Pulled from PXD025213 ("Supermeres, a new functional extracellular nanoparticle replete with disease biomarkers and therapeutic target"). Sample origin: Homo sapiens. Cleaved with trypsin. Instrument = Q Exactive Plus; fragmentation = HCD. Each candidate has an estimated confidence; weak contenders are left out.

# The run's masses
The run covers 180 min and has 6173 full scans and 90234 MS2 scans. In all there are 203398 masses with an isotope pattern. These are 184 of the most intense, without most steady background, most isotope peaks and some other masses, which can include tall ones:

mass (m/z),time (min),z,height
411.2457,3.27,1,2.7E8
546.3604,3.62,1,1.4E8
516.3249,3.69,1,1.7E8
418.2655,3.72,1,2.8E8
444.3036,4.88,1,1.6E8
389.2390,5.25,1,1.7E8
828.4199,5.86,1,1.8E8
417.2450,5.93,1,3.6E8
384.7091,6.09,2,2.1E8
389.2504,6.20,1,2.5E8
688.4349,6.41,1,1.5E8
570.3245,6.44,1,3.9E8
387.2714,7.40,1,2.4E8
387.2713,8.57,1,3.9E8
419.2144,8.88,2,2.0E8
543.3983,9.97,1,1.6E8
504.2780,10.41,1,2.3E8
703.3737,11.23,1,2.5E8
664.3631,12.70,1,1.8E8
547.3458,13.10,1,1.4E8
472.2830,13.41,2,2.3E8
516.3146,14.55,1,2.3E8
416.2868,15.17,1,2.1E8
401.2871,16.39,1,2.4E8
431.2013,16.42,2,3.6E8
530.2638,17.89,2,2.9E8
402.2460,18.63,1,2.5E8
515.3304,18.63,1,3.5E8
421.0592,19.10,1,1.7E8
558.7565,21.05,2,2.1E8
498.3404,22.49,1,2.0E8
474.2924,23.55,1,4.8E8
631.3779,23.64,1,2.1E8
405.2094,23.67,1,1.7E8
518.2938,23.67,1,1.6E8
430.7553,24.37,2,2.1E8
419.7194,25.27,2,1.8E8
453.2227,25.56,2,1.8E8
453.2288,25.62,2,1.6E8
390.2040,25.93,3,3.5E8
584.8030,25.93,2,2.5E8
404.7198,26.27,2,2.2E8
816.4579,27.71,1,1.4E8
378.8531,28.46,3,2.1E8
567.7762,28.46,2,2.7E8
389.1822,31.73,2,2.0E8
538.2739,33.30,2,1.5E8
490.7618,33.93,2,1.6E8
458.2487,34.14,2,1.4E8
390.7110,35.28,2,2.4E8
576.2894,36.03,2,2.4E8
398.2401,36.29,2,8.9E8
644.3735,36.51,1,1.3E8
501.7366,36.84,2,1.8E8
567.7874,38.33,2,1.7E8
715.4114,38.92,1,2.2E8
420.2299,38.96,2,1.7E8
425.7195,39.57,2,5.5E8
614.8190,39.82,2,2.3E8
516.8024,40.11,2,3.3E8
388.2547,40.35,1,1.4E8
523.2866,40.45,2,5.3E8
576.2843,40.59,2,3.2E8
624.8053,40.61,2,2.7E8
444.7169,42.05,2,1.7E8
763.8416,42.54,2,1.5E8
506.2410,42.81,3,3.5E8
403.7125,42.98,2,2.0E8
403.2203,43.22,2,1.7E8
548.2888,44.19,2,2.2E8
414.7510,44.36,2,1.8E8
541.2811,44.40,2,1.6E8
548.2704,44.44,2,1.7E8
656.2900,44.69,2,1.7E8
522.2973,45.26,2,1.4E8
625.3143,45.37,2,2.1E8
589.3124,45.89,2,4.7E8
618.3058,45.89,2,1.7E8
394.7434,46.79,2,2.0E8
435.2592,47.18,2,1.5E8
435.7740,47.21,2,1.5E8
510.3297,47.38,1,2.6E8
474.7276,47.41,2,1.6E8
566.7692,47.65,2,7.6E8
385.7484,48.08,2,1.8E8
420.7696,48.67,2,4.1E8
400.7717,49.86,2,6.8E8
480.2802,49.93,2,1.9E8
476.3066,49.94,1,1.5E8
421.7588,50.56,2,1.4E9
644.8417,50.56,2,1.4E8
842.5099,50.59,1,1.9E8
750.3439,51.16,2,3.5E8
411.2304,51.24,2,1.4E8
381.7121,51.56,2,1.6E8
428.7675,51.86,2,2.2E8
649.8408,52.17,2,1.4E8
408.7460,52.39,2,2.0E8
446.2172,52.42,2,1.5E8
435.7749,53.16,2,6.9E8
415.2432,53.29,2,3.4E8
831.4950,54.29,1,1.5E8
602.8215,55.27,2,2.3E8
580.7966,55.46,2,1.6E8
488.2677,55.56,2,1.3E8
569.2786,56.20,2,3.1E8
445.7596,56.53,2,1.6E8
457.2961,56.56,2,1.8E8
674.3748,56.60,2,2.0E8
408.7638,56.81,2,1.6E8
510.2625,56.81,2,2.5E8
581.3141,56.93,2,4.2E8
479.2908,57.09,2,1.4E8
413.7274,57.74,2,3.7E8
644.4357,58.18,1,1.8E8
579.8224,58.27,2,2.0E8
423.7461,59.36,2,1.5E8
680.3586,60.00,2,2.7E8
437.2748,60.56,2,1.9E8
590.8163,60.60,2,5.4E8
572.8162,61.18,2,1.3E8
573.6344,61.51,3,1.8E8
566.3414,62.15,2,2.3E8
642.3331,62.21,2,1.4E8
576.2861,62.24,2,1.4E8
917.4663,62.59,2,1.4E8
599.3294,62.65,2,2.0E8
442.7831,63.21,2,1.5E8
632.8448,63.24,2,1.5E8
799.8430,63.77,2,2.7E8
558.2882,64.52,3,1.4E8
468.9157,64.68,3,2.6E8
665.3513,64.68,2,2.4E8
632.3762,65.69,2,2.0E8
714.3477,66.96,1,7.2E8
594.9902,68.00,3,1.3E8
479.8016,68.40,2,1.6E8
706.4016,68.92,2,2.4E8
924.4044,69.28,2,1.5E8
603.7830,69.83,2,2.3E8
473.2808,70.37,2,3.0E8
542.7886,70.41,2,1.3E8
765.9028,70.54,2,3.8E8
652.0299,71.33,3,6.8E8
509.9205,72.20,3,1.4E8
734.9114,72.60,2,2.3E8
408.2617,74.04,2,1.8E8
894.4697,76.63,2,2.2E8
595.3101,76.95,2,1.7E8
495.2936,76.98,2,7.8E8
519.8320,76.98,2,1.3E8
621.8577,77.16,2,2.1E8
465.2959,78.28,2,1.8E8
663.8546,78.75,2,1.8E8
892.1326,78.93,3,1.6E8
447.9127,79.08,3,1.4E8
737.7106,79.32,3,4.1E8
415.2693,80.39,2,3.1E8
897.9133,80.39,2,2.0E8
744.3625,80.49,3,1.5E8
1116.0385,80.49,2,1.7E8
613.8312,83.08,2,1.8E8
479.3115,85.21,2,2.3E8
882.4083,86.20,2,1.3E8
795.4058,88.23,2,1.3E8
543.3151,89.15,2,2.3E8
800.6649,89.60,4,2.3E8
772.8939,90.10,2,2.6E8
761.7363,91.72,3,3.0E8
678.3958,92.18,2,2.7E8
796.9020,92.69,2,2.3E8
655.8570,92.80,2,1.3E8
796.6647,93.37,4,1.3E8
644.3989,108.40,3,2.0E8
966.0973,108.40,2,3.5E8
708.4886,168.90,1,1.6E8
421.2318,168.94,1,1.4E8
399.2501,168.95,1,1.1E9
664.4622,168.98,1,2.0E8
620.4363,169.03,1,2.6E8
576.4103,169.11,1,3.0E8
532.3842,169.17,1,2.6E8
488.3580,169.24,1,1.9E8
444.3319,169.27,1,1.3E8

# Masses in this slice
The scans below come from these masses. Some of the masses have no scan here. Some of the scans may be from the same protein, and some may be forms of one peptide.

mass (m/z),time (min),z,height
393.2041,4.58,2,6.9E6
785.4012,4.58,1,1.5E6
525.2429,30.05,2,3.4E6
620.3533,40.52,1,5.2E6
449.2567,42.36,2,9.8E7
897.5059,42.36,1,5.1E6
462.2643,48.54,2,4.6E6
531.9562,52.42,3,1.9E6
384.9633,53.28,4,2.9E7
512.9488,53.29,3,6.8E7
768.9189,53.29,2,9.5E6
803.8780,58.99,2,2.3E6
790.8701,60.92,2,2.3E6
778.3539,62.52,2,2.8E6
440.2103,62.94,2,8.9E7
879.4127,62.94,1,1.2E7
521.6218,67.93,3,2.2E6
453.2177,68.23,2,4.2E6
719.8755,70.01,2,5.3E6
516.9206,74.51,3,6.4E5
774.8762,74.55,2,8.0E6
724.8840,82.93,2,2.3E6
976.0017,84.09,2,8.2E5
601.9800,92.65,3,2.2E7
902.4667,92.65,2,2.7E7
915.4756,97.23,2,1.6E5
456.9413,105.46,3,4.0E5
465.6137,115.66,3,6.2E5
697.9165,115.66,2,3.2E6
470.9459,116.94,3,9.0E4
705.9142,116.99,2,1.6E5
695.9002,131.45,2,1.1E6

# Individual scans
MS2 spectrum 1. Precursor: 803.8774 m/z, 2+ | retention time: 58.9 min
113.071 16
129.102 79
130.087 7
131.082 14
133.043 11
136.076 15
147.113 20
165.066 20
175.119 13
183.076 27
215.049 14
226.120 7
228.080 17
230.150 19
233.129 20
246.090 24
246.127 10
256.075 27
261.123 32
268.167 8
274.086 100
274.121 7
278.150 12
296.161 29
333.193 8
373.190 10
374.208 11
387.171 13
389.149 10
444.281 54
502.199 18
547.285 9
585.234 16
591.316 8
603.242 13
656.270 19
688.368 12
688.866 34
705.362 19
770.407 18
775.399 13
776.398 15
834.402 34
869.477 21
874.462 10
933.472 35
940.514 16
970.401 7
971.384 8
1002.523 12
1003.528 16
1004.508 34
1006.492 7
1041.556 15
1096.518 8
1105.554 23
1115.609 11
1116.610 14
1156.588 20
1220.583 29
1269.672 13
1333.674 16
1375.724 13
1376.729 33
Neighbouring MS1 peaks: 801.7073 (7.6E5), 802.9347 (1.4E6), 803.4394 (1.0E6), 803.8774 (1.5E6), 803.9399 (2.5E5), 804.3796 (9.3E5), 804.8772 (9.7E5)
Peptide: (+42.01)-AC(+57.02)LDTAVENM(+15.99)PSLK, probability 90%
Source protein: Fatty acid synthase (FASN, P49327)
Explained peaks:
y1+	147.11
y4+	444.28
y5+	591.32
y6+	705.36
y7+	834.40
y8+	933.47
y9+	1004.51
y10+	1105.55
y11+	1220.58
y12+	1333.67
b2+	274.09
b3+	387.17
b4+	502.20
b5+	603.24
y1-H2O+	129.10
y1-NH3+	130.09
y7-CH4SO+	770.41
y8-CH4SO+	869.48
y9-CH4SO+	940.51
y10-CH4SO+	1041.56
y11-CH4SO+	1156.59
y12-CH4SO+	1269.67
b2-H2O+	256.08
b5-H2O+	585.23
b6-H2O+	656.27
a2+	246.09
internal C(+57.02)L-CO	246.13
internal C(+57.02)L	274.12
internal C(+57.02)LD	389.15
imm C(cam)	133.04

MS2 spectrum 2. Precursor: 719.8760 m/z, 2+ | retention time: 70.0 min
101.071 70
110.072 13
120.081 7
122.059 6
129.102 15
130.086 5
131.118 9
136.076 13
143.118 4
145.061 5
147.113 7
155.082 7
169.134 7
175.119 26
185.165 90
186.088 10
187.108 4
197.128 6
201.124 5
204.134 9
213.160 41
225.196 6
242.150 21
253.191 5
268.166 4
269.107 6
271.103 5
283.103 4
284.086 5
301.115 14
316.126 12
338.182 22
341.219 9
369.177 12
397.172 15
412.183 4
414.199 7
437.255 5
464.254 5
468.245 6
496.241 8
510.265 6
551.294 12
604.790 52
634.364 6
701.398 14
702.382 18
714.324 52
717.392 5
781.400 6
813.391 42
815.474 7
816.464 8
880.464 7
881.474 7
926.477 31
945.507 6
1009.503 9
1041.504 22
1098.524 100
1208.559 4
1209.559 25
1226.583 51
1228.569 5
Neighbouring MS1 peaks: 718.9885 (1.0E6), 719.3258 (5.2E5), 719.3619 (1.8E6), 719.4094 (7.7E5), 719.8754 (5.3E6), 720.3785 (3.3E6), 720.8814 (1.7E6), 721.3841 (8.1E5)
Peptide: VLQGDLVM(+31.99)NVYR, probability 90%
Source protein: Fatty acid synthase (FASN, P49327)
Explained peaks:
y1+	175.12
y2+	338.18
y3+	437.26
y4+	551.29
y5+	714.32
y6+	813.39
y7+	926.48
y8+	1041.50
y9+	1098.52
y10+	1226.58
b2+	213.16
b3+	341.22
y10-NH3+	1209.56
y10-H2O++	604.79
b5-NH3+	496.24
a2+	185.17
internal QG	186.09
internal LQ	242.15
internal QGD	301.12
internal LQGD	414.20
imm Q	101.07
imm Y	136.08

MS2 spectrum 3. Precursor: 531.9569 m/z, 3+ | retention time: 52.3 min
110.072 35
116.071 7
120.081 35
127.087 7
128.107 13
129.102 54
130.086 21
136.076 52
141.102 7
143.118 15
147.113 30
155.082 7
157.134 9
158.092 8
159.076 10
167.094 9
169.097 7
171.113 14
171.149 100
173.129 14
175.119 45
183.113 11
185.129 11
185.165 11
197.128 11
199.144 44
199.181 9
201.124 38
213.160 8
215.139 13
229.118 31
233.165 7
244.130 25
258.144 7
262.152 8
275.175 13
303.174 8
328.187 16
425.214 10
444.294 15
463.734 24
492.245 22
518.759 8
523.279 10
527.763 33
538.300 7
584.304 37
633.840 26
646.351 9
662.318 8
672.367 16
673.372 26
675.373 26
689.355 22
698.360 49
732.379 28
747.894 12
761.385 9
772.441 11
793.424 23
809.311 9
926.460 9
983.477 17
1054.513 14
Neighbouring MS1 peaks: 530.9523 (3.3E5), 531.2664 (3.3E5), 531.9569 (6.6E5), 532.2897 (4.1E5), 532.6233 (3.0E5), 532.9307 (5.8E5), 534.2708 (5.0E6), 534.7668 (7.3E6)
Peptide: VVEVLAGH(+57.02)GHLYSR, probability 60% / VVEVLAGHGH(+57.02)LYSR, probability 15%
Same sequence; the site is what is uncertain.
Source protein: Fatty acid synthase (FASN, P49327), if the peptide is right
Explained peaks for the first candidate:
y1+	175.12
y2+	262.15
y3+	425.21
y4+	538.30
y6+	732.38
y7+	926.46
y7++	463.73
y8+	983.48
y8++	492.25
y9+	1054.51
y9++	527.76
y10++	584.30
y11++	633.84
y12++	698.36
y13++	747.89
b2+	199.14
b3+	328.19
y1-NH3+	158.09
y9-H2O++	518.76
y12-H2O++	689.36
a2+	171.15
internal LA-CO	157.13
internal LA	185.13
internal VL-CO	185.17
internal VE-CO	201.12
internal VL	213.16
internal VE	229.12
imm H	110.07
imm Y	136.08

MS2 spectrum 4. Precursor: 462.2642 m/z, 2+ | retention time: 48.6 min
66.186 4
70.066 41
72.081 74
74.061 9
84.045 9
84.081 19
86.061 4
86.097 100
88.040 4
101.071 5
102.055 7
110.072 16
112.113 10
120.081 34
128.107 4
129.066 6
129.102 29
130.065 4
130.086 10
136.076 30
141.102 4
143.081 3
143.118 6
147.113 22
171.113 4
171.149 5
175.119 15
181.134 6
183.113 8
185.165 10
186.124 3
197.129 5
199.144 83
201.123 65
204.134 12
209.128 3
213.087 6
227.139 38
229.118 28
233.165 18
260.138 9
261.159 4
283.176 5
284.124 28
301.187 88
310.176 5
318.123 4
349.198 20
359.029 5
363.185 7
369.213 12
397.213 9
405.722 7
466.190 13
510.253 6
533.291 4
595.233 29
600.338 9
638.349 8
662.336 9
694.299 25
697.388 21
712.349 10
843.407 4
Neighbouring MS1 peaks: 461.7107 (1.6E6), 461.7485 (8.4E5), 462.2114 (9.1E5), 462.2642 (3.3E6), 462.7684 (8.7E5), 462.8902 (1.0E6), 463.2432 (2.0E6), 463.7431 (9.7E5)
Peptide: (+26.02)-LSPDAIPGK, probability 75%
Source protein: Fatty acid synthase (FASN, P49327), if the peptide is right
Explained peaks:
y1+	147.11
y2+	204.13
y3+	301.19
y6+	600.34
y7+	697.39
y7++	349.20
b2+	227.14
b5+	510.25
y1-H2O+	129.10
y1-NH3+	130.09
y2-H2O+	186.12
y3-H2O+	283.18
b2-H2O+	209.13
a1+	112.11
a2+	199.14
internal PD	213.09
internal PDA	284.12
imm P	70.07
imm K-NH3	84.08
imm L/I	86.10
imm D	88.04

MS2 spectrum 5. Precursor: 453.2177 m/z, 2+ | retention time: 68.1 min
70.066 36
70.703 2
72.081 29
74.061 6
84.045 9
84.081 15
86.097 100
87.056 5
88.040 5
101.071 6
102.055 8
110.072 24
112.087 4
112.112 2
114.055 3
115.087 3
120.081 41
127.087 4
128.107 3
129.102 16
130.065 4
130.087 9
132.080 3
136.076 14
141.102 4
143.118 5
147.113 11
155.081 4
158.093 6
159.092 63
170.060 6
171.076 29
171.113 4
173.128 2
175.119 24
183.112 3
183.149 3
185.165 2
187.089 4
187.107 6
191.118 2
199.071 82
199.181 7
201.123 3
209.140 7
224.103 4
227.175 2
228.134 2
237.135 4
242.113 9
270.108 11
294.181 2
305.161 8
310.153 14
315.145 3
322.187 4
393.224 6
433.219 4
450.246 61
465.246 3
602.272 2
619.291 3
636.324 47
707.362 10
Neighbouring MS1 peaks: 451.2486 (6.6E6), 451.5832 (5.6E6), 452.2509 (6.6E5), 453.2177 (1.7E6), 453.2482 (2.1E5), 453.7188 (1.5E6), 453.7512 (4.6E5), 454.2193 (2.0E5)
Peptide: (+26.02)-DGAWGAFR, probability 85%
Source protein: Fatty acid synthase (FASN, P49327)
Explained peaks:
y1+	175.12
y2+	322.19
y3+	393.22
y4+	450.25
y5+	636.32
y6+	707.36
b2+	199.07
b3+	270.11
y1-NH3+	158.09
y2-NH3+	305.16
y4-NH3+	433.22
y5-NH3++	310.15
a1+	114.06
a2+	171.08
a3+	242.11
internal GAW	315.15
imm D	88.04
imm R-NH3	112.09
imm F	120.08
imm W	159.09

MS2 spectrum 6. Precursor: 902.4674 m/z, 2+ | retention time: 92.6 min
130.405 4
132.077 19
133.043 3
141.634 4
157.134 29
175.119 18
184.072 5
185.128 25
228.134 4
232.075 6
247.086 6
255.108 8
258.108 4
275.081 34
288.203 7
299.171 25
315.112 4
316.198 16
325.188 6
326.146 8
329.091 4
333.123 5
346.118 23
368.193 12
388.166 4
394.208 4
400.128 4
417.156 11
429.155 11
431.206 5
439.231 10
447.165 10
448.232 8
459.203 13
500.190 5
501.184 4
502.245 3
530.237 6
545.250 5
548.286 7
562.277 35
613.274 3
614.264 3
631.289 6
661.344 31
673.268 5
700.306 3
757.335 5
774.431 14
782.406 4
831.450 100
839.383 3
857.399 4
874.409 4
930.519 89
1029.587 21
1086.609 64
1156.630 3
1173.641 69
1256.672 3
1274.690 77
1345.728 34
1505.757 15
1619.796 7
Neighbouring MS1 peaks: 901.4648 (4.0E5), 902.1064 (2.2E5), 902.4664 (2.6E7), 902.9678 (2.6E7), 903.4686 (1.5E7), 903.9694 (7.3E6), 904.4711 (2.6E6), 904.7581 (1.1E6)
Peptide: AINC(+57.02)ATSGVVGLVNC(+57.02)LR, probability 99%
Source protein: Fatty acid synthase (FASN, P49327)
Explained peaks:
y1+	175.12
y2+	288.20
y3+	448.23
y4+	562.28
y5+	661.34
y6+	774.43
y7+	831.45
y8+	930.52
y9+	1029.59
y10+	1086.61
y11+	1173.64
y12+	1274.69
y13+	1345.73
y14+	1505.76
y15+	1619.80
b2+	185.13
b3+	299.17
b4+	459.20
b5+	530.24
b6+	631.29
b9+	874.41
y3-NH3+	431.21
y4-NH3+	545.25
y12-H2O+	1256.67
b6-H2O+	613.27
b6-NH3+	614.26
b7-H2O+	700.31
b8-H2O+	757.34
a2+	157.13
a5+	502.25
internal IN	228.13
internal C(+57.02)A	232.08
internal NC(+57.02)-CO	247.09
internal NC(+57.02)	275.08
internal C(+57.02)AT-H2O	315.11
internal C(+57.02)AT	333.12
internal NC(+57.02)A	346.12
internal INC(+57.02)	388.17
internal NC(+57.02)AT	447.17
imm C(cam)	133.04

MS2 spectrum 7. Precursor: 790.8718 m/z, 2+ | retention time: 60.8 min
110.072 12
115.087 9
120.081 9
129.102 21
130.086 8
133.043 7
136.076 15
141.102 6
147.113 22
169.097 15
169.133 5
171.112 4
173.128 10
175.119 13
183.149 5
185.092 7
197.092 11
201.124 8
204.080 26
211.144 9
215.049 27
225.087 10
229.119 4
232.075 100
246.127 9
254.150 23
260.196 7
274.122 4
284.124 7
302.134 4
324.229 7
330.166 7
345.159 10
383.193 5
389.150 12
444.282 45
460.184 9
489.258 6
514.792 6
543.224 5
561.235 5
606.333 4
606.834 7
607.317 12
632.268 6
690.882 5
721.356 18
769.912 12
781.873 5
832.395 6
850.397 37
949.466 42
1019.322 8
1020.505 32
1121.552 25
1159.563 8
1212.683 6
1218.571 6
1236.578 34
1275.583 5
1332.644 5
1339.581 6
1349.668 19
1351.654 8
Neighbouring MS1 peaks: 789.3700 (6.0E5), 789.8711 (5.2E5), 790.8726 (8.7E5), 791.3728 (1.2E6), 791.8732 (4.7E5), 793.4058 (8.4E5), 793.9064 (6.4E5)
Peptide: AC(+57.02)LDTAVENM(+31.99)PSLK, probability 90%
Source protein: Fatty acid synthase (FASN, P49327)
Explained peaks:
y1+	147.11
y2+	260.20
y4+	444.28
y5+	607.32
y6+	721.36
y7+	850.40
y8+	949.47
y9+	1020.51
y10+	1121.55
y11+	1236.58
y12+	1349.67
b2+	232.08
b3+	345.16
b4+	460.18
b5+	561.24
b6+	632.27
y1-H2O+	129.10
y1-NH3+	130.09
y7-H2O+	832.40
y11-H2O+	1218.57
y12-NH3+	1332.64
b5-H2O+	543.22
a2+	204.08
internal AV	171.11
internal SL-CO	173.13
internal PS	185.09
internal SL	201.12
internal LD	229.12
internal C(+57.02)L-CO	246.13
internal C(+57.02)L	274.12
internal LDT	330.17
internal C(+57.02)LD	389.15
imm C(cam)	133.04

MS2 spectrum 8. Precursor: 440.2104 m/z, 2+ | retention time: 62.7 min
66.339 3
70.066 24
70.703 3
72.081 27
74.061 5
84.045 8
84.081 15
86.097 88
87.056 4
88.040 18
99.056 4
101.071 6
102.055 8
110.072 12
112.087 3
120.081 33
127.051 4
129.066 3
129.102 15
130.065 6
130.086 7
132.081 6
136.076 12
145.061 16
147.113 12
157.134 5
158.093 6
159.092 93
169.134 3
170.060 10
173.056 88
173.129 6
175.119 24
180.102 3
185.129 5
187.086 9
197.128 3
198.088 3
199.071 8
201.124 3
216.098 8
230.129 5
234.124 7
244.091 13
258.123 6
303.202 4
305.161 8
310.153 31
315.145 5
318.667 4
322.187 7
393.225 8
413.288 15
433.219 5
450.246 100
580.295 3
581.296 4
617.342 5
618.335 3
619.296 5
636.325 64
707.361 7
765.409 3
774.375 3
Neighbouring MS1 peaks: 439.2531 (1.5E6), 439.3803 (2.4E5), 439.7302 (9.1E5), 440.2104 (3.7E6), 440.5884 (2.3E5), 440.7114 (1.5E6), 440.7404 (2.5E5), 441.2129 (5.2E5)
Compared with scan 5, this peptide measures about 26.01 Da lighter. The peaks in common include that scan's y1+, y2+, y3+, y4+, y5+ and y6+. Shifted by that mass: that scan's b2+ to 173.06, b3+ to 244.09.
Peptide: DGAWGAFR, probability 99%
Source protein: Fatty acid synthase (FASN, P49327)
Explained peaks:
y1+	175.12
y2+	322.19
y3+	393.23
y4+	450.25
y5+	636.33
y5++	318.67
y6+	707.36
b2+	173.06
b3+	244.09
y1-NH3+	158.09
y2-NH3+	305.16
y4-NH3+	433.22
y5-NH3+	619.30
y5-NH3++	310.15
a1+	88.04
a2+	145.06
a3+	216.10
internal GA-CO	101.07
internal GA	129.07
internal AW-CO	230.13
internal AW	258.12
internal GAW	315.15
imm R-NH3	112.09
imm F	120.08
imm W	159.09

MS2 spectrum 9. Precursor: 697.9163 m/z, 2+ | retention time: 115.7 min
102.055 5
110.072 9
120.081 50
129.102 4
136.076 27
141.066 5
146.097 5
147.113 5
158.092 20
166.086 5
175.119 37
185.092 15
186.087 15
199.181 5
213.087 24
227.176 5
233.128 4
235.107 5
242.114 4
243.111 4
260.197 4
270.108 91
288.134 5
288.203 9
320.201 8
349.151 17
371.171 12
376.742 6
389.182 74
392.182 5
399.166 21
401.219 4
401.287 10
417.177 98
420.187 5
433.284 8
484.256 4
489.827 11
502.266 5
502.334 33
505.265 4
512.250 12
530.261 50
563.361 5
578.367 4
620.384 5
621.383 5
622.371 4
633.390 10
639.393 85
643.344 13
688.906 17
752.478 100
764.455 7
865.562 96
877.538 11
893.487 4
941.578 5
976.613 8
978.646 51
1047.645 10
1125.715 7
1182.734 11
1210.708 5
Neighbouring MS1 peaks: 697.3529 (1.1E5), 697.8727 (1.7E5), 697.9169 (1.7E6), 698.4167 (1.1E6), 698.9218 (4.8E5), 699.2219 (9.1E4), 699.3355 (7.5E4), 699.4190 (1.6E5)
Peptide: (+26.02)-EGGFLLLHTLLR, probability 90%
Source protein: Fatty acid synthase (FASN, P49327)
Explained peaks:
y1+	175.12
y2+	288.20
y3+	401.29
y4+	502.33
y5+	639.39
y6+	752.48
y6++	376.74
y7+	865.56
y7++	433.28
y8+	978.65
y8++	489.83
y9+	1125.72
y9++	563.36
y10+	1182.73
y11++	620.38
b2+	213.09
b3+	270.11
b4+	417.18
b5+	530.26
b6+	643.34
b8+	893.49
y1-NH3+	158.09
y5-H2O+	621.38
y5-NH3+	622.37
b4-H2O+	399.17
b5-H2O+	512.25
a2+	185.09
a3+	242.11
a4+	389.18
a5+	502.27
precursor-H2O++	688.91
internal LL-CO	199.18
internal LL	227.18
imm E	102.06
imm H	110.07
imm F	120.08

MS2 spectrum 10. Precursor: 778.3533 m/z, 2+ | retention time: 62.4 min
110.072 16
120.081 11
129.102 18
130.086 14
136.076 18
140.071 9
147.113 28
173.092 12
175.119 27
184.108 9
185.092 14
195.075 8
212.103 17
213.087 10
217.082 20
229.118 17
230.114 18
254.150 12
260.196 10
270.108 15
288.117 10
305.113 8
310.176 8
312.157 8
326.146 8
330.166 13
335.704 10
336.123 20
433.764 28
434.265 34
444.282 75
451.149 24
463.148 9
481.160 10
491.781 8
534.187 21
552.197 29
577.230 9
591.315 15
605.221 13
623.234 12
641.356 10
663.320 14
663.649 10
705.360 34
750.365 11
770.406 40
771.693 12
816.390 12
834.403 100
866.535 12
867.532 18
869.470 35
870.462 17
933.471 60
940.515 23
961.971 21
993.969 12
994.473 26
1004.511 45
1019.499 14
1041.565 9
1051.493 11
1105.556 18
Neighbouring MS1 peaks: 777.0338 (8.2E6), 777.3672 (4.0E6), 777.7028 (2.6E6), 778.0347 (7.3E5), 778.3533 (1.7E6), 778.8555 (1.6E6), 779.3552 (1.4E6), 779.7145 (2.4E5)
Against scan 1, the neutral mass is about 51.05 Da lighter. Recurring here: that scan's y1+, y4+, y5+, y6+, y7+, y8+, y9+ and y10+. Moved by the same mass: scan 1's b3+ to 336.12, b4+ to 451.15, b5+ to 552.20.
Peptide: AC(+47.98)LDTAVENM(+15.99)PSLK, probability 85%
Source protein: Fatty acid synthase (FASN, P49327)
Explained peaks:
y1+	147.11
y2+	260.20
y4+	444.28
y5+	591.32
y6+	705.36
y7+	834.40
y8+	933.47
y9+	1004.51
y10+	1105.56
b3+	336.12
b4+	451.15
b5+	552.20
b6+	623.23
y1-H2O+	129.10
y1-NH3+	130.09
y7-CH4SO+	770.41
y7-H2O+	816.39
y8-CH4SO+	869.47
y9-CH4SO+	940.52
b5-H2O+	534.19
b6-H2O+	605.22
internal TA	173.09
internal PS	185.09
internal DT	217.08
internal LD	229.12
internal DTA-H2O	270.11
internal DTA	288.12
internal LDT-H2O	312.16
internal LDT	330.17
internal C(+47.98)LDT	481.16

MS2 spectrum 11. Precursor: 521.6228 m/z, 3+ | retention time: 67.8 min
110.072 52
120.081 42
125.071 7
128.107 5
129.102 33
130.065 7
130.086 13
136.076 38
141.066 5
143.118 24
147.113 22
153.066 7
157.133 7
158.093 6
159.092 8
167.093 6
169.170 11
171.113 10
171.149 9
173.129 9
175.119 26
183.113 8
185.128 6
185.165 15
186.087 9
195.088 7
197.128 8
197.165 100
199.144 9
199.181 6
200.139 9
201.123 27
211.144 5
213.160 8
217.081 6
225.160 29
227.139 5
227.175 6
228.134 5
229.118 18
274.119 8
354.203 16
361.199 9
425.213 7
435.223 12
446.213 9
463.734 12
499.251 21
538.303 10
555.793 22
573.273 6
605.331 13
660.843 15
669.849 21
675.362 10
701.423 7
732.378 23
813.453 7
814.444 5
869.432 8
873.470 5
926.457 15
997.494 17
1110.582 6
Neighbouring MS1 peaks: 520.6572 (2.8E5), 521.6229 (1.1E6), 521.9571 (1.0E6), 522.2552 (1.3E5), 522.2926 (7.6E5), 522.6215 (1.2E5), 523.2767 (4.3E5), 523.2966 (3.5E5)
Peptide: (+26.02)-VVEVLAGHGHLYSR, probability 80%
Source protein: Fatty acid synthase (FASN, P49327), if the peptide is right
Explained peaks:
y1+	175.12
y3+	425.21
y4+	538.30
y5+	675.36
y6+	732.38
y7+	869.43
y7++	435.22
y8+	926.46
y8++	463.73
y9+	997.49
y9++	499.25
y10+	1110.58
y10++	555.79
y11++	605.33
y12++	669.85
b2+	225.16
b3+	354.20
y1-NH3+	158.09
y12-H2O++	660.84
a2+	197.17
internal LA-CO	157.13
internal GH-CO	167.09
internal LA	185.13
internal VL-CO	185.17
internal GH	195.09
internal VE-CO	201.12
internal VL	213.16
internal VE	229.12
imm H	110.07
imm Y	136.08

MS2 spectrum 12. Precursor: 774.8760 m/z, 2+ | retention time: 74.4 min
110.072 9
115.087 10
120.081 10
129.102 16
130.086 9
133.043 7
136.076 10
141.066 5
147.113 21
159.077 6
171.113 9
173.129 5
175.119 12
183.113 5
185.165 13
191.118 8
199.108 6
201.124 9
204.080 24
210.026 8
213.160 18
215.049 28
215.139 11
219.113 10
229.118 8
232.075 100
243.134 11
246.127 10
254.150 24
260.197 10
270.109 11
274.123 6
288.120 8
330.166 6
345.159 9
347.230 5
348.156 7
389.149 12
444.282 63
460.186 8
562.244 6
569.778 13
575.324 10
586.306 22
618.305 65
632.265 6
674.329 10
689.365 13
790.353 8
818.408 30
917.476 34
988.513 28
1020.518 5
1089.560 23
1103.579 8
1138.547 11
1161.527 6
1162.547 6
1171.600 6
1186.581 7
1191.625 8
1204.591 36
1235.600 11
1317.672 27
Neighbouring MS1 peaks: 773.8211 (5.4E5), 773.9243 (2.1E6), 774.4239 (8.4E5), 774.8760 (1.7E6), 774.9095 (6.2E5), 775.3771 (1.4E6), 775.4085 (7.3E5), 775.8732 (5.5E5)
Compared with scan 7, this peptide measures about 31.99 Da lighter. Recurring here: that scan's b2+, b3+, b4+, b6+, y1+, y2+ and y4+. Moved by the same mass: scan 7's y5+ to 575.32, y6+ to 689.37, y7+ to 818.41, y8+ to 917.48, y9+ to 988.51.
Peptide: AC(+57.02)LDTAVENMPSLK, probability 99%
Source protein: Fatty acid synthase (FASN, P49327)
Explained peaks:
y1+	147.11
y2+	260.20
y3+	347.23
y4+	444.28
y5+	575.32
y6+	689.37
y7+	818.41
y8+	917.48
y9+	988.51
y10+	1089.56
y11+	1204.59
y12+	1317.67
b2+	232.08
b3+	345.16
b4+	460.19
b6+	632.27
y1-H2O+	129.10
y1-NH3+	130.09
y11-H2O+	1186.58
a2+	204.08
internal AV	171.11
internal SL-CO	173.13
internal SL-H2O	183.11
internal SL	201.12
internal LD	229.12
internal C(+57.02)L-CO	246.13
internal DTA-H2O	270.11
internal C(+57.02)L	274.12
internal DTA	288.12
internal LDT	330.17
internal C(+57.02)LD	389.15
imm C(cam)	133.04

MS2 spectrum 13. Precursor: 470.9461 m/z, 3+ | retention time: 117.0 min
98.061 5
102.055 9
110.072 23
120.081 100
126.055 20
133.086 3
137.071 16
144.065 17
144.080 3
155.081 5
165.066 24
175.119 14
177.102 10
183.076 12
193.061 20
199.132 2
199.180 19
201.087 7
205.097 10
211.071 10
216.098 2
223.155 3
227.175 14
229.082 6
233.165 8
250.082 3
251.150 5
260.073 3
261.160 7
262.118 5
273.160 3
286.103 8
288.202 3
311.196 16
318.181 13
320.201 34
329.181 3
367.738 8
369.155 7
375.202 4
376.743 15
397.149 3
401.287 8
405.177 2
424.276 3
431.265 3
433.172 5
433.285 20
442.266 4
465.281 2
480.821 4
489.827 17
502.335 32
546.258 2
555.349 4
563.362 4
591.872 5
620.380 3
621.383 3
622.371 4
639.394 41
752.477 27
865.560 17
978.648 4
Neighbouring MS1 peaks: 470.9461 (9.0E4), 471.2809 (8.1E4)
Relative to scan 9, this peptide measures about 16.00 Da heavier. The peaks in common include scan 9's y6+, y6++, y7+, y7++, y8+, y8++, y9++ and y11++. Moved by the same mass: that scan's b2+ to 229.08, b3+ to 286.10, b4+ to 433.17, b5+ to 546.26.
Peptide: (+42.01)-EGGFLLLHTLLR, probability 90%
Source protein: Fatty acid synthase (FASN, P49327)
Explained peaks:
y1+	175.12
y2+	288.20
y3+	401.29
y4+	502.34
y5+	639.39
y5++	320.20
y6+	752.48
y6++	376.74
y7+	865.56
y7++	433.29
y8+	978.65
y8++	489.83
y9++	563.36
y10++	591.87
y11++	620.38
b2+	229.08
b3+	286.10
b4+	433.17
b5+	546.26
y5-H2O+	621.38
y5-NH3+	622.37
y5-H2O++	311.20
y6-H2O++	367.74
y7-H2O++	424.28
y8-H2O++	480.82
b2-H2O+	211.07
a1+	144.07
a2+	201.09
a4+	405.18
internal GF-CO	177.10
internal LL-CO	199.18
internal GF	205.10
internal LH-CO	223.16
internal LL	227.18
internal FL-CO	233.17
internal LH	251.15
internal FL	261.16
internal GGF	262.12
internal GFL	318.18
internal GGFL	375.20
internal GFLL	431.27
internal LLHT	465.28
imm E	102.06
imm H	110.07
imm F	120.08

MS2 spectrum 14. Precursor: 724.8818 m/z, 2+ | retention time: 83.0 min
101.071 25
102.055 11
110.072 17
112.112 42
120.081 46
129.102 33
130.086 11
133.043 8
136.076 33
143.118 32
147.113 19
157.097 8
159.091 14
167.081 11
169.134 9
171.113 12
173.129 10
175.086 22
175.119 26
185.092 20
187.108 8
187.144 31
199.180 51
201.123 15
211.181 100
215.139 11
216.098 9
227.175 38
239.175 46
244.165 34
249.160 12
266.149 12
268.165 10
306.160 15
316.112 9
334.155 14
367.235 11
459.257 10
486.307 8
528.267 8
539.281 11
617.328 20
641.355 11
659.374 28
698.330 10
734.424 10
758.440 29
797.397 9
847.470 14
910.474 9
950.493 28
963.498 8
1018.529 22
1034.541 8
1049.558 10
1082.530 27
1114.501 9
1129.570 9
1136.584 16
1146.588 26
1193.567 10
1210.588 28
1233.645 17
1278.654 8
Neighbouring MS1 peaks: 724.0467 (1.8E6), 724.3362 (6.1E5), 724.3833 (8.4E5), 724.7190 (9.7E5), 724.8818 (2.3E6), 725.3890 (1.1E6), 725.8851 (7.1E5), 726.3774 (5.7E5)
Peptide: (+26.02)-VLQGDLVM(+15.99)NVYR, probability 80%
Source protein: Fatty acid synthase (FASN, P49327), if the peptide is right
Explained peaks:
y1+	175.12
y5+	698.33
y6+	797.40
y7+	910.47
y9+	1082.53
y10+	1210.59
b2+	239.18
b3+	367.24
b5+	539.28
y9-CH4SO+	1018.53
y10-CH4SO+	1146.59
y10-NH3+	1193.57
a2+	211.18
imm Q	101.07
imm Y	136.08

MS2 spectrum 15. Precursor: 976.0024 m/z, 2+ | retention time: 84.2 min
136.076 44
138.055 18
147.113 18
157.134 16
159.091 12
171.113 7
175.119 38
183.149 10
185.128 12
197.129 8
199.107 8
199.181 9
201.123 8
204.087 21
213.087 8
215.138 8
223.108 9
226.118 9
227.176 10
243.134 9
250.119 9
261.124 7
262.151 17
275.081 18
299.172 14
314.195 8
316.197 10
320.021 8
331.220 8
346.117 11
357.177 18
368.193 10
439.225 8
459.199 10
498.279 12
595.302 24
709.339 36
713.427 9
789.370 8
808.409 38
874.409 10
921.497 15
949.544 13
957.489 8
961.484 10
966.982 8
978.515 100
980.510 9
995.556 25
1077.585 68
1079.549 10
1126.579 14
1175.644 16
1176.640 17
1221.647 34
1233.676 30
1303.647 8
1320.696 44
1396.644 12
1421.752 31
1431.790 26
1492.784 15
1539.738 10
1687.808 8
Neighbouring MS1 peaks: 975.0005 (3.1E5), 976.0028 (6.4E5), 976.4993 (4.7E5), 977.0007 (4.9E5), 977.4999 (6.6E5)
Against scan 6, this peptide measures about 147.07 Da heavier. Recurring here: that scan's b2+, b3+, b4+, b9+ and y1+. Shifted by that mass: that scan's y3+ to 595.30 (y4+ here), y4+ to 709.34 (y5+ here), y5+ to 808.41 (y6+ here), y6+ to 921.50 (y7+ here), y7+ to 978.52 (y8+ here).
Peptide: AINC(+57.02)ATSGVVGLVNC(+47.98)LRR, probability 90%
Source protein: Fatty acid synthase (FASN, P49327)
Explained peaks:
y1+	175.12
y2+	331.22
y4+	595.30
y5+	709.34
y6+	808.41
y7+	921.50
y8+	978.52
y9+	1077.59
y10+	1176.64
y11+	1233.68
y12+	1320.70
y13+	1421.75
y14+	1492.78
b2+	185.13
b3+	299.17
b4+	459.20
b9+	874.41
y2-NH3+	314.20
y8-NH3+	961.48
a2+	157.13
precursor-H2O++	966.98
internal GL	171.11
internal NC(+57.02)	275.08
internal NC(+57.02)A	346.12

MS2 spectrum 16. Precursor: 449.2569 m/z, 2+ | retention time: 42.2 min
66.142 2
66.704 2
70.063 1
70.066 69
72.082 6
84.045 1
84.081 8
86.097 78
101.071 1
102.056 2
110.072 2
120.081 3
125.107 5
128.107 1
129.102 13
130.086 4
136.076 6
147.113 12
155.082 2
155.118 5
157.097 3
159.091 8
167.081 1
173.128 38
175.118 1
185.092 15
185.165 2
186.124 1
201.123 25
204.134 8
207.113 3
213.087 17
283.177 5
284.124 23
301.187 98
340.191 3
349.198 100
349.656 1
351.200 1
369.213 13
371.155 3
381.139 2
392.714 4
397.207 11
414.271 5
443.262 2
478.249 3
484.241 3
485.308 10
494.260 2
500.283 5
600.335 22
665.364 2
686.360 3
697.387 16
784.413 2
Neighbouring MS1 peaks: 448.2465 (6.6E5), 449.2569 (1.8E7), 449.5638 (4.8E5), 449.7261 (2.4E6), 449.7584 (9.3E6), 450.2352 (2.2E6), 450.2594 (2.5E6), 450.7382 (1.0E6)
Peptide: LSPDAIPGK, probability 99%
Source protein: Fatty acid synthase (FASN, P49327)
Explained peaks:
y1+	147.11
y2+	204.13
y3+	301.19
y4+	414.27
y5+	485.31
y6+	600.34
y7+	697.39
y7++	349.20
y8+	784.41
y8++	392.71
b2+	201.12
b5+	484.24
y1-H2O+	129.10
y1-NH3+	130.09
y2-H2O+	186.12
y3-H2O+	283.18
y7-H2O++	340.19
a2+	173.13
internal PG	155.08
internal SP-CO	157.10
internal SP-H2O	167.08
internal SP	185.09
internal PD	213.09
internal PDA	284.12
internal SPDA	371.16
internal PDAI	397.21
internal PDAIP	494.26
imm P	70.07
imm K-NH3	84.08
imm L/I	86.10

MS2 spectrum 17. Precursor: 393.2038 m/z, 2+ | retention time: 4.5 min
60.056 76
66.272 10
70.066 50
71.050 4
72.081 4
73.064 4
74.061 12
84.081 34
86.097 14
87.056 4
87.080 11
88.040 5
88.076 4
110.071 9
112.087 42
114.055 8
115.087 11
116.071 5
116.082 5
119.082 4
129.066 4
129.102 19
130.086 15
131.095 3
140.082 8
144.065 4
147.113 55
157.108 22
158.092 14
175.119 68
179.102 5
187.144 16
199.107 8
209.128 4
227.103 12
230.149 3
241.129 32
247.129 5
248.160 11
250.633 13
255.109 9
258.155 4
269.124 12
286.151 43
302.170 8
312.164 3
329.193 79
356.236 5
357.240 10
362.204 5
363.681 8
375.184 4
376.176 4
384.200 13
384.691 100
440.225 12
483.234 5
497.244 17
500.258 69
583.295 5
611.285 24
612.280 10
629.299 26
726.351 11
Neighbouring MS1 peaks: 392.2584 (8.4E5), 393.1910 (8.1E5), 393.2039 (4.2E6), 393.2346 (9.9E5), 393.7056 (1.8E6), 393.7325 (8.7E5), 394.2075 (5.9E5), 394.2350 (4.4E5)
Peptide: REPGGNR, probability 99%
Source protein: Fatty acid synthase (FASN, P49327)
Explained peaks:
y1+	175.12
y5+	500.26
y5++	250.63
y6+	629.30
b2+	286.15
b4+	440.23
b5+	497.24
b6+	611.29
y1-H2O+	157.11
y1-NH3+	158.09
y5-NH3+	483.23
b2-NH3+	269.12
a2+	258.16
a6+	583.30
precursor-H2O++	384.20
precursor-NH3++	384.69
internal EP-CO	199.11
internal EP	227.10
imm P	70.07
imm N	87.06
imm R-NH3	112.09

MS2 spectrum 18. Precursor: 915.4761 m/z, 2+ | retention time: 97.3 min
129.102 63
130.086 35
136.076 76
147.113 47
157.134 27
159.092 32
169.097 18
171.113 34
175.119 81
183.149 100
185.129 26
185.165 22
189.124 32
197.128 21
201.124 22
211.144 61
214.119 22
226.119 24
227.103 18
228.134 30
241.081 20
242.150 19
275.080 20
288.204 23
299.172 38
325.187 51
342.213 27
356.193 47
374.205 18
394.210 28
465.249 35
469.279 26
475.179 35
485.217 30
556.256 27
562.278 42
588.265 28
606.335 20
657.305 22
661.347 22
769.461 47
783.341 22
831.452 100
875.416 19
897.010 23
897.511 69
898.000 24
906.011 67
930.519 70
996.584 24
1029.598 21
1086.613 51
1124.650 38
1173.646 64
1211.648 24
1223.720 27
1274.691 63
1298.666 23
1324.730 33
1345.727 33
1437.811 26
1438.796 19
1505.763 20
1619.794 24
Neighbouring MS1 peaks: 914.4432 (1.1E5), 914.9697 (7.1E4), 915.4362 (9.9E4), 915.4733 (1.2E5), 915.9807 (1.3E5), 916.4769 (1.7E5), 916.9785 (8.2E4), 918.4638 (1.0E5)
Compared with scan 6, the neutral mass is about 26.02 Da heavier. The peaks in common include that scan's y8+, y9+, y10+, y11+, y12+, y13+, y14+ and y15+. Shifted by that mass: that scan's b2+ to 211.14, b3+ to 325.19, b4+ to 485.22, b5+ to 556.26, b6+ to 657.31.
Peptide: (+26.02)-AINC(+57.02)ATSGVVGLVNC(+57.02)LR, probability 85%
Source protein: Fatty acid synthase (FASN, P49327)
Explained peaks:
y1+	175.12
y2+	288.20
y4+	562.28
y5+	661.35
y7+	831.45
y8+	930.52
y9+	1029.60
y10+	1086.61
y11+	1173.65
y12+	1274.69
y13+	1345.73
y14+	1505.76
y15+	1619.79
b2+	211.14
b3+	325.19
b4+	485.22
b5+	556.26
b6+	657.31
b8-H2O+	783.34
a2+	183.15
internal GL	171.11
internal VN	214.12
internal IN	228.13
internal NC(+57.02)	275.08

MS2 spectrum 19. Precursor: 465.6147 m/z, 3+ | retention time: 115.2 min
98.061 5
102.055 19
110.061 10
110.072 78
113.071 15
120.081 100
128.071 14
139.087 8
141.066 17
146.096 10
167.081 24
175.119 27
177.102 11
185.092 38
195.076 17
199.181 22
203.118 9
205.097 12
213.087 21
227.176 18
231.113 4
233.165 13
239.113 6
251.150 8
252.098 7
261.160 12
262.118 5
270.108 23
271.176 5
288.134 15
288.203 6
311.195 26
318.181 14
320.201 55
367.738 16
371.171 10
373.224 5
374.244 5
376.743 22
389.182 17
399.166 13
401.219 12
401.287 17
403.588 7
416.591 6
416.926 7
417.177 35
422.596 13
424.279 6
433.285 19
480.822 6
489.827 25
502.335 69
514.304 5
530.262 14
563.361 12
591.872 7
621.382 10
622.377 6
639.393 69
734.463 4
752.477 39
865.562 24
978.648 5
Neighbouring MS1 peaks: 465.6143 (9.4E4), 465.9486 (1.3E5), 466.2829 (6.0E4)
Same neutral mass as scan 9, at another charge. The peaks in common include that scan's y5+, y6+, y6++, y7+, y7++, y8+, y8++ and y9++.
Peptide: (+26.02)-EGGFLLLHTLLR, probability 85%
Source protein: Fatty acid synthase (FASN, P49327)
Explained peaks:
y1+	175.12
y2+	288.20
y3+	401.29
y4+	502.34
y5+	639.39
y5++	320.20
y6+	752.48
y6++	376.74
y7+	865.56
y7++	433.29
y8+	978.65
y8++	489.83
y9++	563.36
y10++	591.87
b2+	213.09
b3+	270.11
b4+	417.18
b5+	530.26
y2-NH3+	271.18
y5-H2O+	621.38
y5-H2O++	311.20
y6-H2O+	734.46
y6-H2O++	367.74
y7-H2O++	424.28
y8-H2O++	480.82
b2-H2O+	195.08
b3-H2O+	252.10
b4-H2O+	399.17
a1+	128.07
a2+	185.09
a4+	389.18
internal GF-CO	177.10
internal LL-CO	199.18
internal GF	205.10
internal LL	227.18
internal FL-CO	233.17
internal HT	239.11
internal LH	251.15
internal FL	261.16
internal GGF	262.12
internal GFL	318.18
internal FLL	374.24
imm E	102.06
imm H	110.07
imm F	120.08

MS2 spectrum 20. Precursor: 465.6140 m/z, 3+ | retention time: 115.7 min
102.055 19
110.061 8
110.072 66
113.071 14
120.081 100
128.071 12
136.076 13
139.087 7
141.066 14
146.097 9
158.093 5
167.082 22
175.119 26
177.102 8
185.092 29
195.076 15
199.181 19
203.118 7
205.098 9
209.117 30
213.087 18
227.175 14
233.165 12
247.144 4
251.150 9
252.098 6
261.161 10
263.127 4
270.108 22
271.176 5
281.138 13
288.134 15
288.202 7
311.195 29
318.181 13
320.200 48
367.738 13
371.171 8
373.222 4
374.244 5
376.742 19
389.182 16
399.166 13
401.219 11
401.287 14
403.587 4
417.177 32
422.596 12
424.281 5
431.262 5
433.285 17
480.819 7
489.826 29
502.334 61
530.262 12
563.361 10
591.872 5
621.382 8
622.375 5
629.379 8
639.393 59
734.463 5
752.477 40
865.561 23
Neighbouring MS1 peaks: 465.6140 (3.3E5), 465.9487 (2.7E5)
Same precursor as scan 19. The peaks in common include scan 19's y5++, y6+, y6++, y7+, y7++, y8++, y9++ and y10++.
Peptide: (+26.02)-EGGFLLLHTLLR, probability 85%
Source protein: Fatty acid synthase (FASN, P49327)
Explained peaks:
y1+	175.12
y2+	288.20
y3+	401.29
y4+	502.33
y5+	639.39
y5++	320.20
y6+	752.48
y6++	376.74
y7+	865.56
y7++	433.29
y8++	489.83
y9++	563.36
y10++	591.87
b2+	213.09
b3+	270.11
b4+	417.18
b5+	530.26
y1-NH3+	158.09
y2-NH3+	271.18
y5-H2O+	621.38
y5-H2O++	311.20
y6-H2O+	734.46
y6-H2O++	367.74
y7-H2O++	424.28
y8-H2O++	480.82
b2-H2O+	195.08
b3-H2O+	252.10
b4-H2O+	399.17
a1+	128.07
a2+	185.09
a4+	389.18
internal GF-CO	177.10
internal LL-CO	199.18
internal GF	205.10
internal LL	227.18
internal FL-CO	233.17
internal LH	251.15
internal FL	261.16
internal GFL	318.18
internal FLL	374.24
internal GFLL	431.26
imm E	102.06
imm H	110.07
imm F	120.08

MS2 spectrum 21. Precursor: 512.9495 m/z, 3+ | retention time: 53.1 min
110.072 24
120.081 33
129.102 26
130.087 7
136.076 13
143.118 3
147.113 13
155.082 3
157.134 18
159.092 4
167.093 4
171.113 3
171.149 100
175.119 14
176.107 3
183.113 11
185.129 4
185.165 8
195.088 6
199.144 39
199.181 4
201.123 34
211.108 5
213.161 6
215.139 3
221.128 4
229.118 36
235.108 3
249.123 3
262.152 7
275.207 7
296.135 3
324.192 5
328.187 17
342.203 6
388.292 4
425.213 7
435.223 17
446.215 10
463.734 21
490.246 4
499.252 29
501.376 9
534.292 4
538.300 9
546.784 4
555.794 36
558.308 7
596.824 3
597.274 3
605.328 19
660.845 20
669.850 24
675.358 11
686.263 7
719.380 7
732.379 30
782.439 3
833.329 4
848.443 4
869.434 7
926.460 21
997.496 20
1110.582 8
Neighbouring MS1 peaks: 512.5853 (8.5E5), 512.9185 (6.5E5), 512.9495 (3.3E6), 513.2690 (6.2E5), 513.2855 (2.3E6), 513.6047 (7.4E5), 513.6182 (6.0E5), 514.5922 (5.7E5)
Peptide: VVEVLAGHGHLYSR, probability 99%
Source protein: Fatty acid synthase (FASN, P49327)
Explained peaks:
y1+	175.12
y2+	262.15
y3+	425.21
y4+	538.30
y5+	675.36
y6+	732.38
y7+	869.43
y7++	435.22
y8+	926.46
y8++	463.73
y9+	997.50
y9++	499.25
y10+	1110.58
y10++	555.79
y11++	605.33
y12++	669.85
y13++	719.38
b2+	199.14
b3+	328.19
y9-H2O++	490.25
y10-H2O++	546.78
y12-H2O++	660.85
a2+	171.15
internal LA-CO	157.13
internal GH-CO	167.09
internal LA	185.13
internal VL-CO	185.17
internal GH	195.09
internal VE-CO	201.12
internal VE-H2O	211.11
internal VL	213.16
internal VE	229.12
internal EVL-H2O	324.19
internal EVL	342.20
imm H	110.07
imm Y	136.08

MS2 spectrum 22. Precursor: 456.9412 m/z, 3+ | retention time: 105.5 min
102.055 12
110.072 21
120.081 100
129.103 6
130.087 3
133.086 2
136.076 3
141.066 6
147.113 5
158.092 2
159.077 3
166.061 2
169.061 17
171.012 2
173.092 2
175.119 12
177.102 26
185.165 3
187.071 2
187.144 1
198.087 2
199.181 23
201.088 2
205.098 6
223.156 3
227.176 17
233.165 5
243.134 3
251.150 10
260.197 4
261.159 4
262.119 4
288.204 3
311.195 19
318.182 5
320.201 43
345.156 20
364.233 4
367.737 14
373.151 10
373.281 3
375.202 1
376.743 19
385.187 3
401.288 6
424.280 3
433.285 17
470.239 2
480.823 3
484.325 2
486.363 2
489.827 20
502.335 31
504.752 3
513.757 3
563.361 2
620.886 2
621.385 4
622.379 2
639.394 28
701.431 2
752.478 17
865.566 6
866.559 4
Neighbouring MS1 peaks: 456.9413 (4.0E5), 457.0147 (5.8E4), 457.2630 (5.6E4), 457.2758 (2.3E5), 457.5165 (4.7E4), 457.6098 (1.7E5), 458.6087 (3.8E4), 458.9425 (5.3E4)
Against scan 9, the neutral mass is about 26.02 Da lighter. Recurring here: scan 9's y4+, y5+, y6+, y6++, y7+, y7++, y8++ and y9++. Moved by the same mass: that scan's b2+ to 187.07.
Peptide: EGGFLLLHTLLR, probability 99%
Source protein: Fatty acid synthase (FASN, P49327)
Explained peaks:
y1+	175.12
y2+	288.20
y3+	401.29
y4+	502.34
y5+	639.39
y5++	320.20
y6+	752.48
y6++	376.74
y7+	865.57
y7++	433.29
y8++	489.83
y9++	563.36
b2+	187.07
y1-NH3+	158.09
y4-H2O+	484.33
y5-H2O+	621.39
y5-H2O++	311.20
y6-H2O++	367.74
y7-H2O++	424.28
y8-H2O++	480.82
b2-H2O+	169.06
b4-H2O+	373.15
a1+	102.06
a2+	159.08
internal GF-CO	177.10
internal LL-CO	199.18
internal GF	205.10
internal LH-CO	223.16
internal LL	227.18
internal FL-CO	233.17
internal LH	251.15
internal FL	261.16
internal GGF	262.12
internal GFL	318.18
internal LLH	364.23
internal GGFL	375.20
imm H	110.07
imm F	120.08

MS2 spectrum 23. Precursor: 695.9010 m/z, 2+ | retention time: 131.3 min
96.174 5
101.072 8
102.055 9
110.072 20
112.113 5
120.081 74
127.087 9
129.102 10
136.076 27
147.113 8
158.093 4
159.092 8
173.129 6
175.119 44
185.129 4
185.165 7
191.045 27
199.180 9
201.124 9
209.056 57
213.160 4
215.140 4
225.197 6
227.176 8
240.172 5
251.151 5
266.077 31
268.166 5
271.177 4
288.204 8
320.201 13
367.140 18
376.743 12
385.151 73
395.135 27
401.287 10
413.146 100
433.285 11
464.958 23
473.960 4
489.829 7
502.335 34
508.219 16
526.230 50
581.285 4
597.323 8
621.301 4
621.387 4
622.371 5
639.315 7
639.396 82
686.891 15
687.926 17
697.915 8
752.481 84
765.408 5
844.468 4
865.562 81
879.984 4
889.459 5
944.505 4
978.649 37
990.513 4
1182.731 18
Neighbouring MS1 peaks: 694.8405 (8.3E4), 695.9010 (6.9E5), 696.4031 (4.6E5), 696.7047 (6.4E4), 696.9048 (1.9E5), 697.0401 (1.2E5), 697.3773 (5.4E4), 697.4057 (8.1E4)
Compared with scan 22, the neutral mass is about 21.99 Da heavier. The peaks in common include scan 22's y3+, y4+, y5+, y6+, y6++, y7+, y7++ and y8++. Moved by the same mass: scan 22's b2+ to 209.06.
Peptide: EGGFLLLHTLLR with a sodium ion in place of a proton (+21.982 Da); the site is not settled, probability 90%
Source protein: Fatty acid synthase (FASN, P49327)
Explained peaks:
y1+	175.12
y2+	288.20
y3+	401.29
y4+	502.34
y5+	639.40
y6+	752.48
y6++	376.74
y7+	865.56
y7++	433.29
y8+	978.65
y8++	489.83
y10+	1182.73
b2+	209.06
b3+	266.08
b4+	413.15
b5+	526.23
b6+	639.32
b8+	889.46
b9+	990.51
y1-NH3+	158.09
y2-NH3+	271.18
y5-H2O+	621.39
y5-NH3+	622.37
b2-H2O+	191.05
b4-H2O+	395.14
b5-H2O+	508.22
b6-H2O+	621.30
a4+	385.15
precursor-H2O++	686.89
internal LL-CO	199.18
internal TL	215.14
internal LL	227.18
internal LH	251.15
imm H	110.07
imm F	120.08

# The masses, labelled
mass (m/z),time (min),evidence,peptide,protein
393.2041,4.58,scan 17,REPGGNR,FASN
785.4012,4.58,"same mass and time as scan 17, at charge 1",REPGGNR,FASN
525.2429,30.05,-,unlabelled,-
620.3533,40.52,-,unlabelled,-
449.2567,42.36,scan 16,LSPDAIPGK,FASN
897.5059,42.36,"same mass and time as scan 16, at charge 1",LSPDAIPGK,FASN
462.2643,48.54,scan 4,(+26.02)-LSPDAIPGK (uncertain),"FASN, if the peptide is right"
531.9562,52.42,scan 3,VVEVLAGH(+57.02)GHLYSR (uncertain),"FASN, if the peptide is right"
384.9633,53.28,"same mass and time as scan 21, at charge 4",VVEVLAGHGHLYSR,FASN
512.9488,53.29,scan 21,VVEVLAGHGHLYSR,FASN
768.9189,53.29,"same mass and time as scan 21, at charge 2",VVEVLAGHGHLYSR,FASN
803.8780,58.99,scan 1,(+42.01)-AC(+57.02)LDTAVENM(+15.99)PSLK,FASN
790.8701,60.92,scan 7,AC(+57.02)LDTAVENM(+31.99)PSLK,FASN
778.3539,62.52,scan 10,AC(+47.98)LDTAVENM(+15.99)PSLK,FASN
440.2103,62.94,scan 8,DGAWGAFR,FASN
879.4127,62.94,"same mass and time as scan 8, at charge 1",DGAWGAFR,FASN
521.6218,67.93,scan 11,(+26.02)-VVEVLAGHGHLYSR (uncertain),"FASN, if the peptide is right"
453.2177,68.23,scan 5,(+26.02)-DGAWGAFR,FASN
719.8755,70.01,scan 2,VLQGDLVM(+31.99)NVYR,FASN
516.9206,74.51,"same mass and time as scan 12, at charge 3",AC(+57.02)LDTAVENMPSLK,FASN
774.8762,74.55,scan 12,AC(+57.02)LDTAVENMPSLK,FASN
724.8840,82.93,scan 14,(+26.02)-VLQGDLVM(+15.99)NVYR (uncertain),"FASN, if the peptide is right"
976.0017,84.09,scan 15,AINC(+57.02)ATSGVVGLVNC(+47.98)LRR,FASN
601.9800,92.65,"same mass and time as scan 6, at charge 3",AINC(+57.02)ATSGVVGLVNC(+57.02)LR,FASN
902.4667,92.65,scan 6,AINC(+57.02)ATSGVVGLVNC(+57.02)LR,FASN
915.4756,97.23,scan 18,(+26.02)-AINC(+57.02)ATSGVVGLVNC(+57.02)LR,FASN
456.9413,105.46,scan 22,EGGFLLLHTLLR,FASN
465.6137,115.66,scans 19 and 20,(+26.02)-EGGFLLLHTLLR,FASN
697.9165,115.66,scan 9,(+26.02)-EGGFLLLHTLLR,FASN
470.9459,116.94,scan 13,(+42.01)-EGGFLLLHTLLR,FASN
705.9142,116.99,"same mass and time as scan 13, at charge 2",(+42.01)-EGGFLLLHTLLR,FASN
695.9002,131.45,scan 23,EGGFLLLHTLLR with a sodium ion in place of a proton (+21.982 Da); the site is not settled,FASN

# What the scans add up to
- Scans 1, 2, 5, 6, 7, 8, 9, 10, 12, 13, 15, 16, 17, 18, 19, 20, 21, 22 and 23: 9 peptides of Fatty acid synthase (FASN, P49327). These scans cover residues 1226-1239, 1242-1255, 1338-1349, 1445-1468, 1496-1515 and 1583-1591 of its 2511 residues. Scans 3, 4, 11 and 14 may belong here too.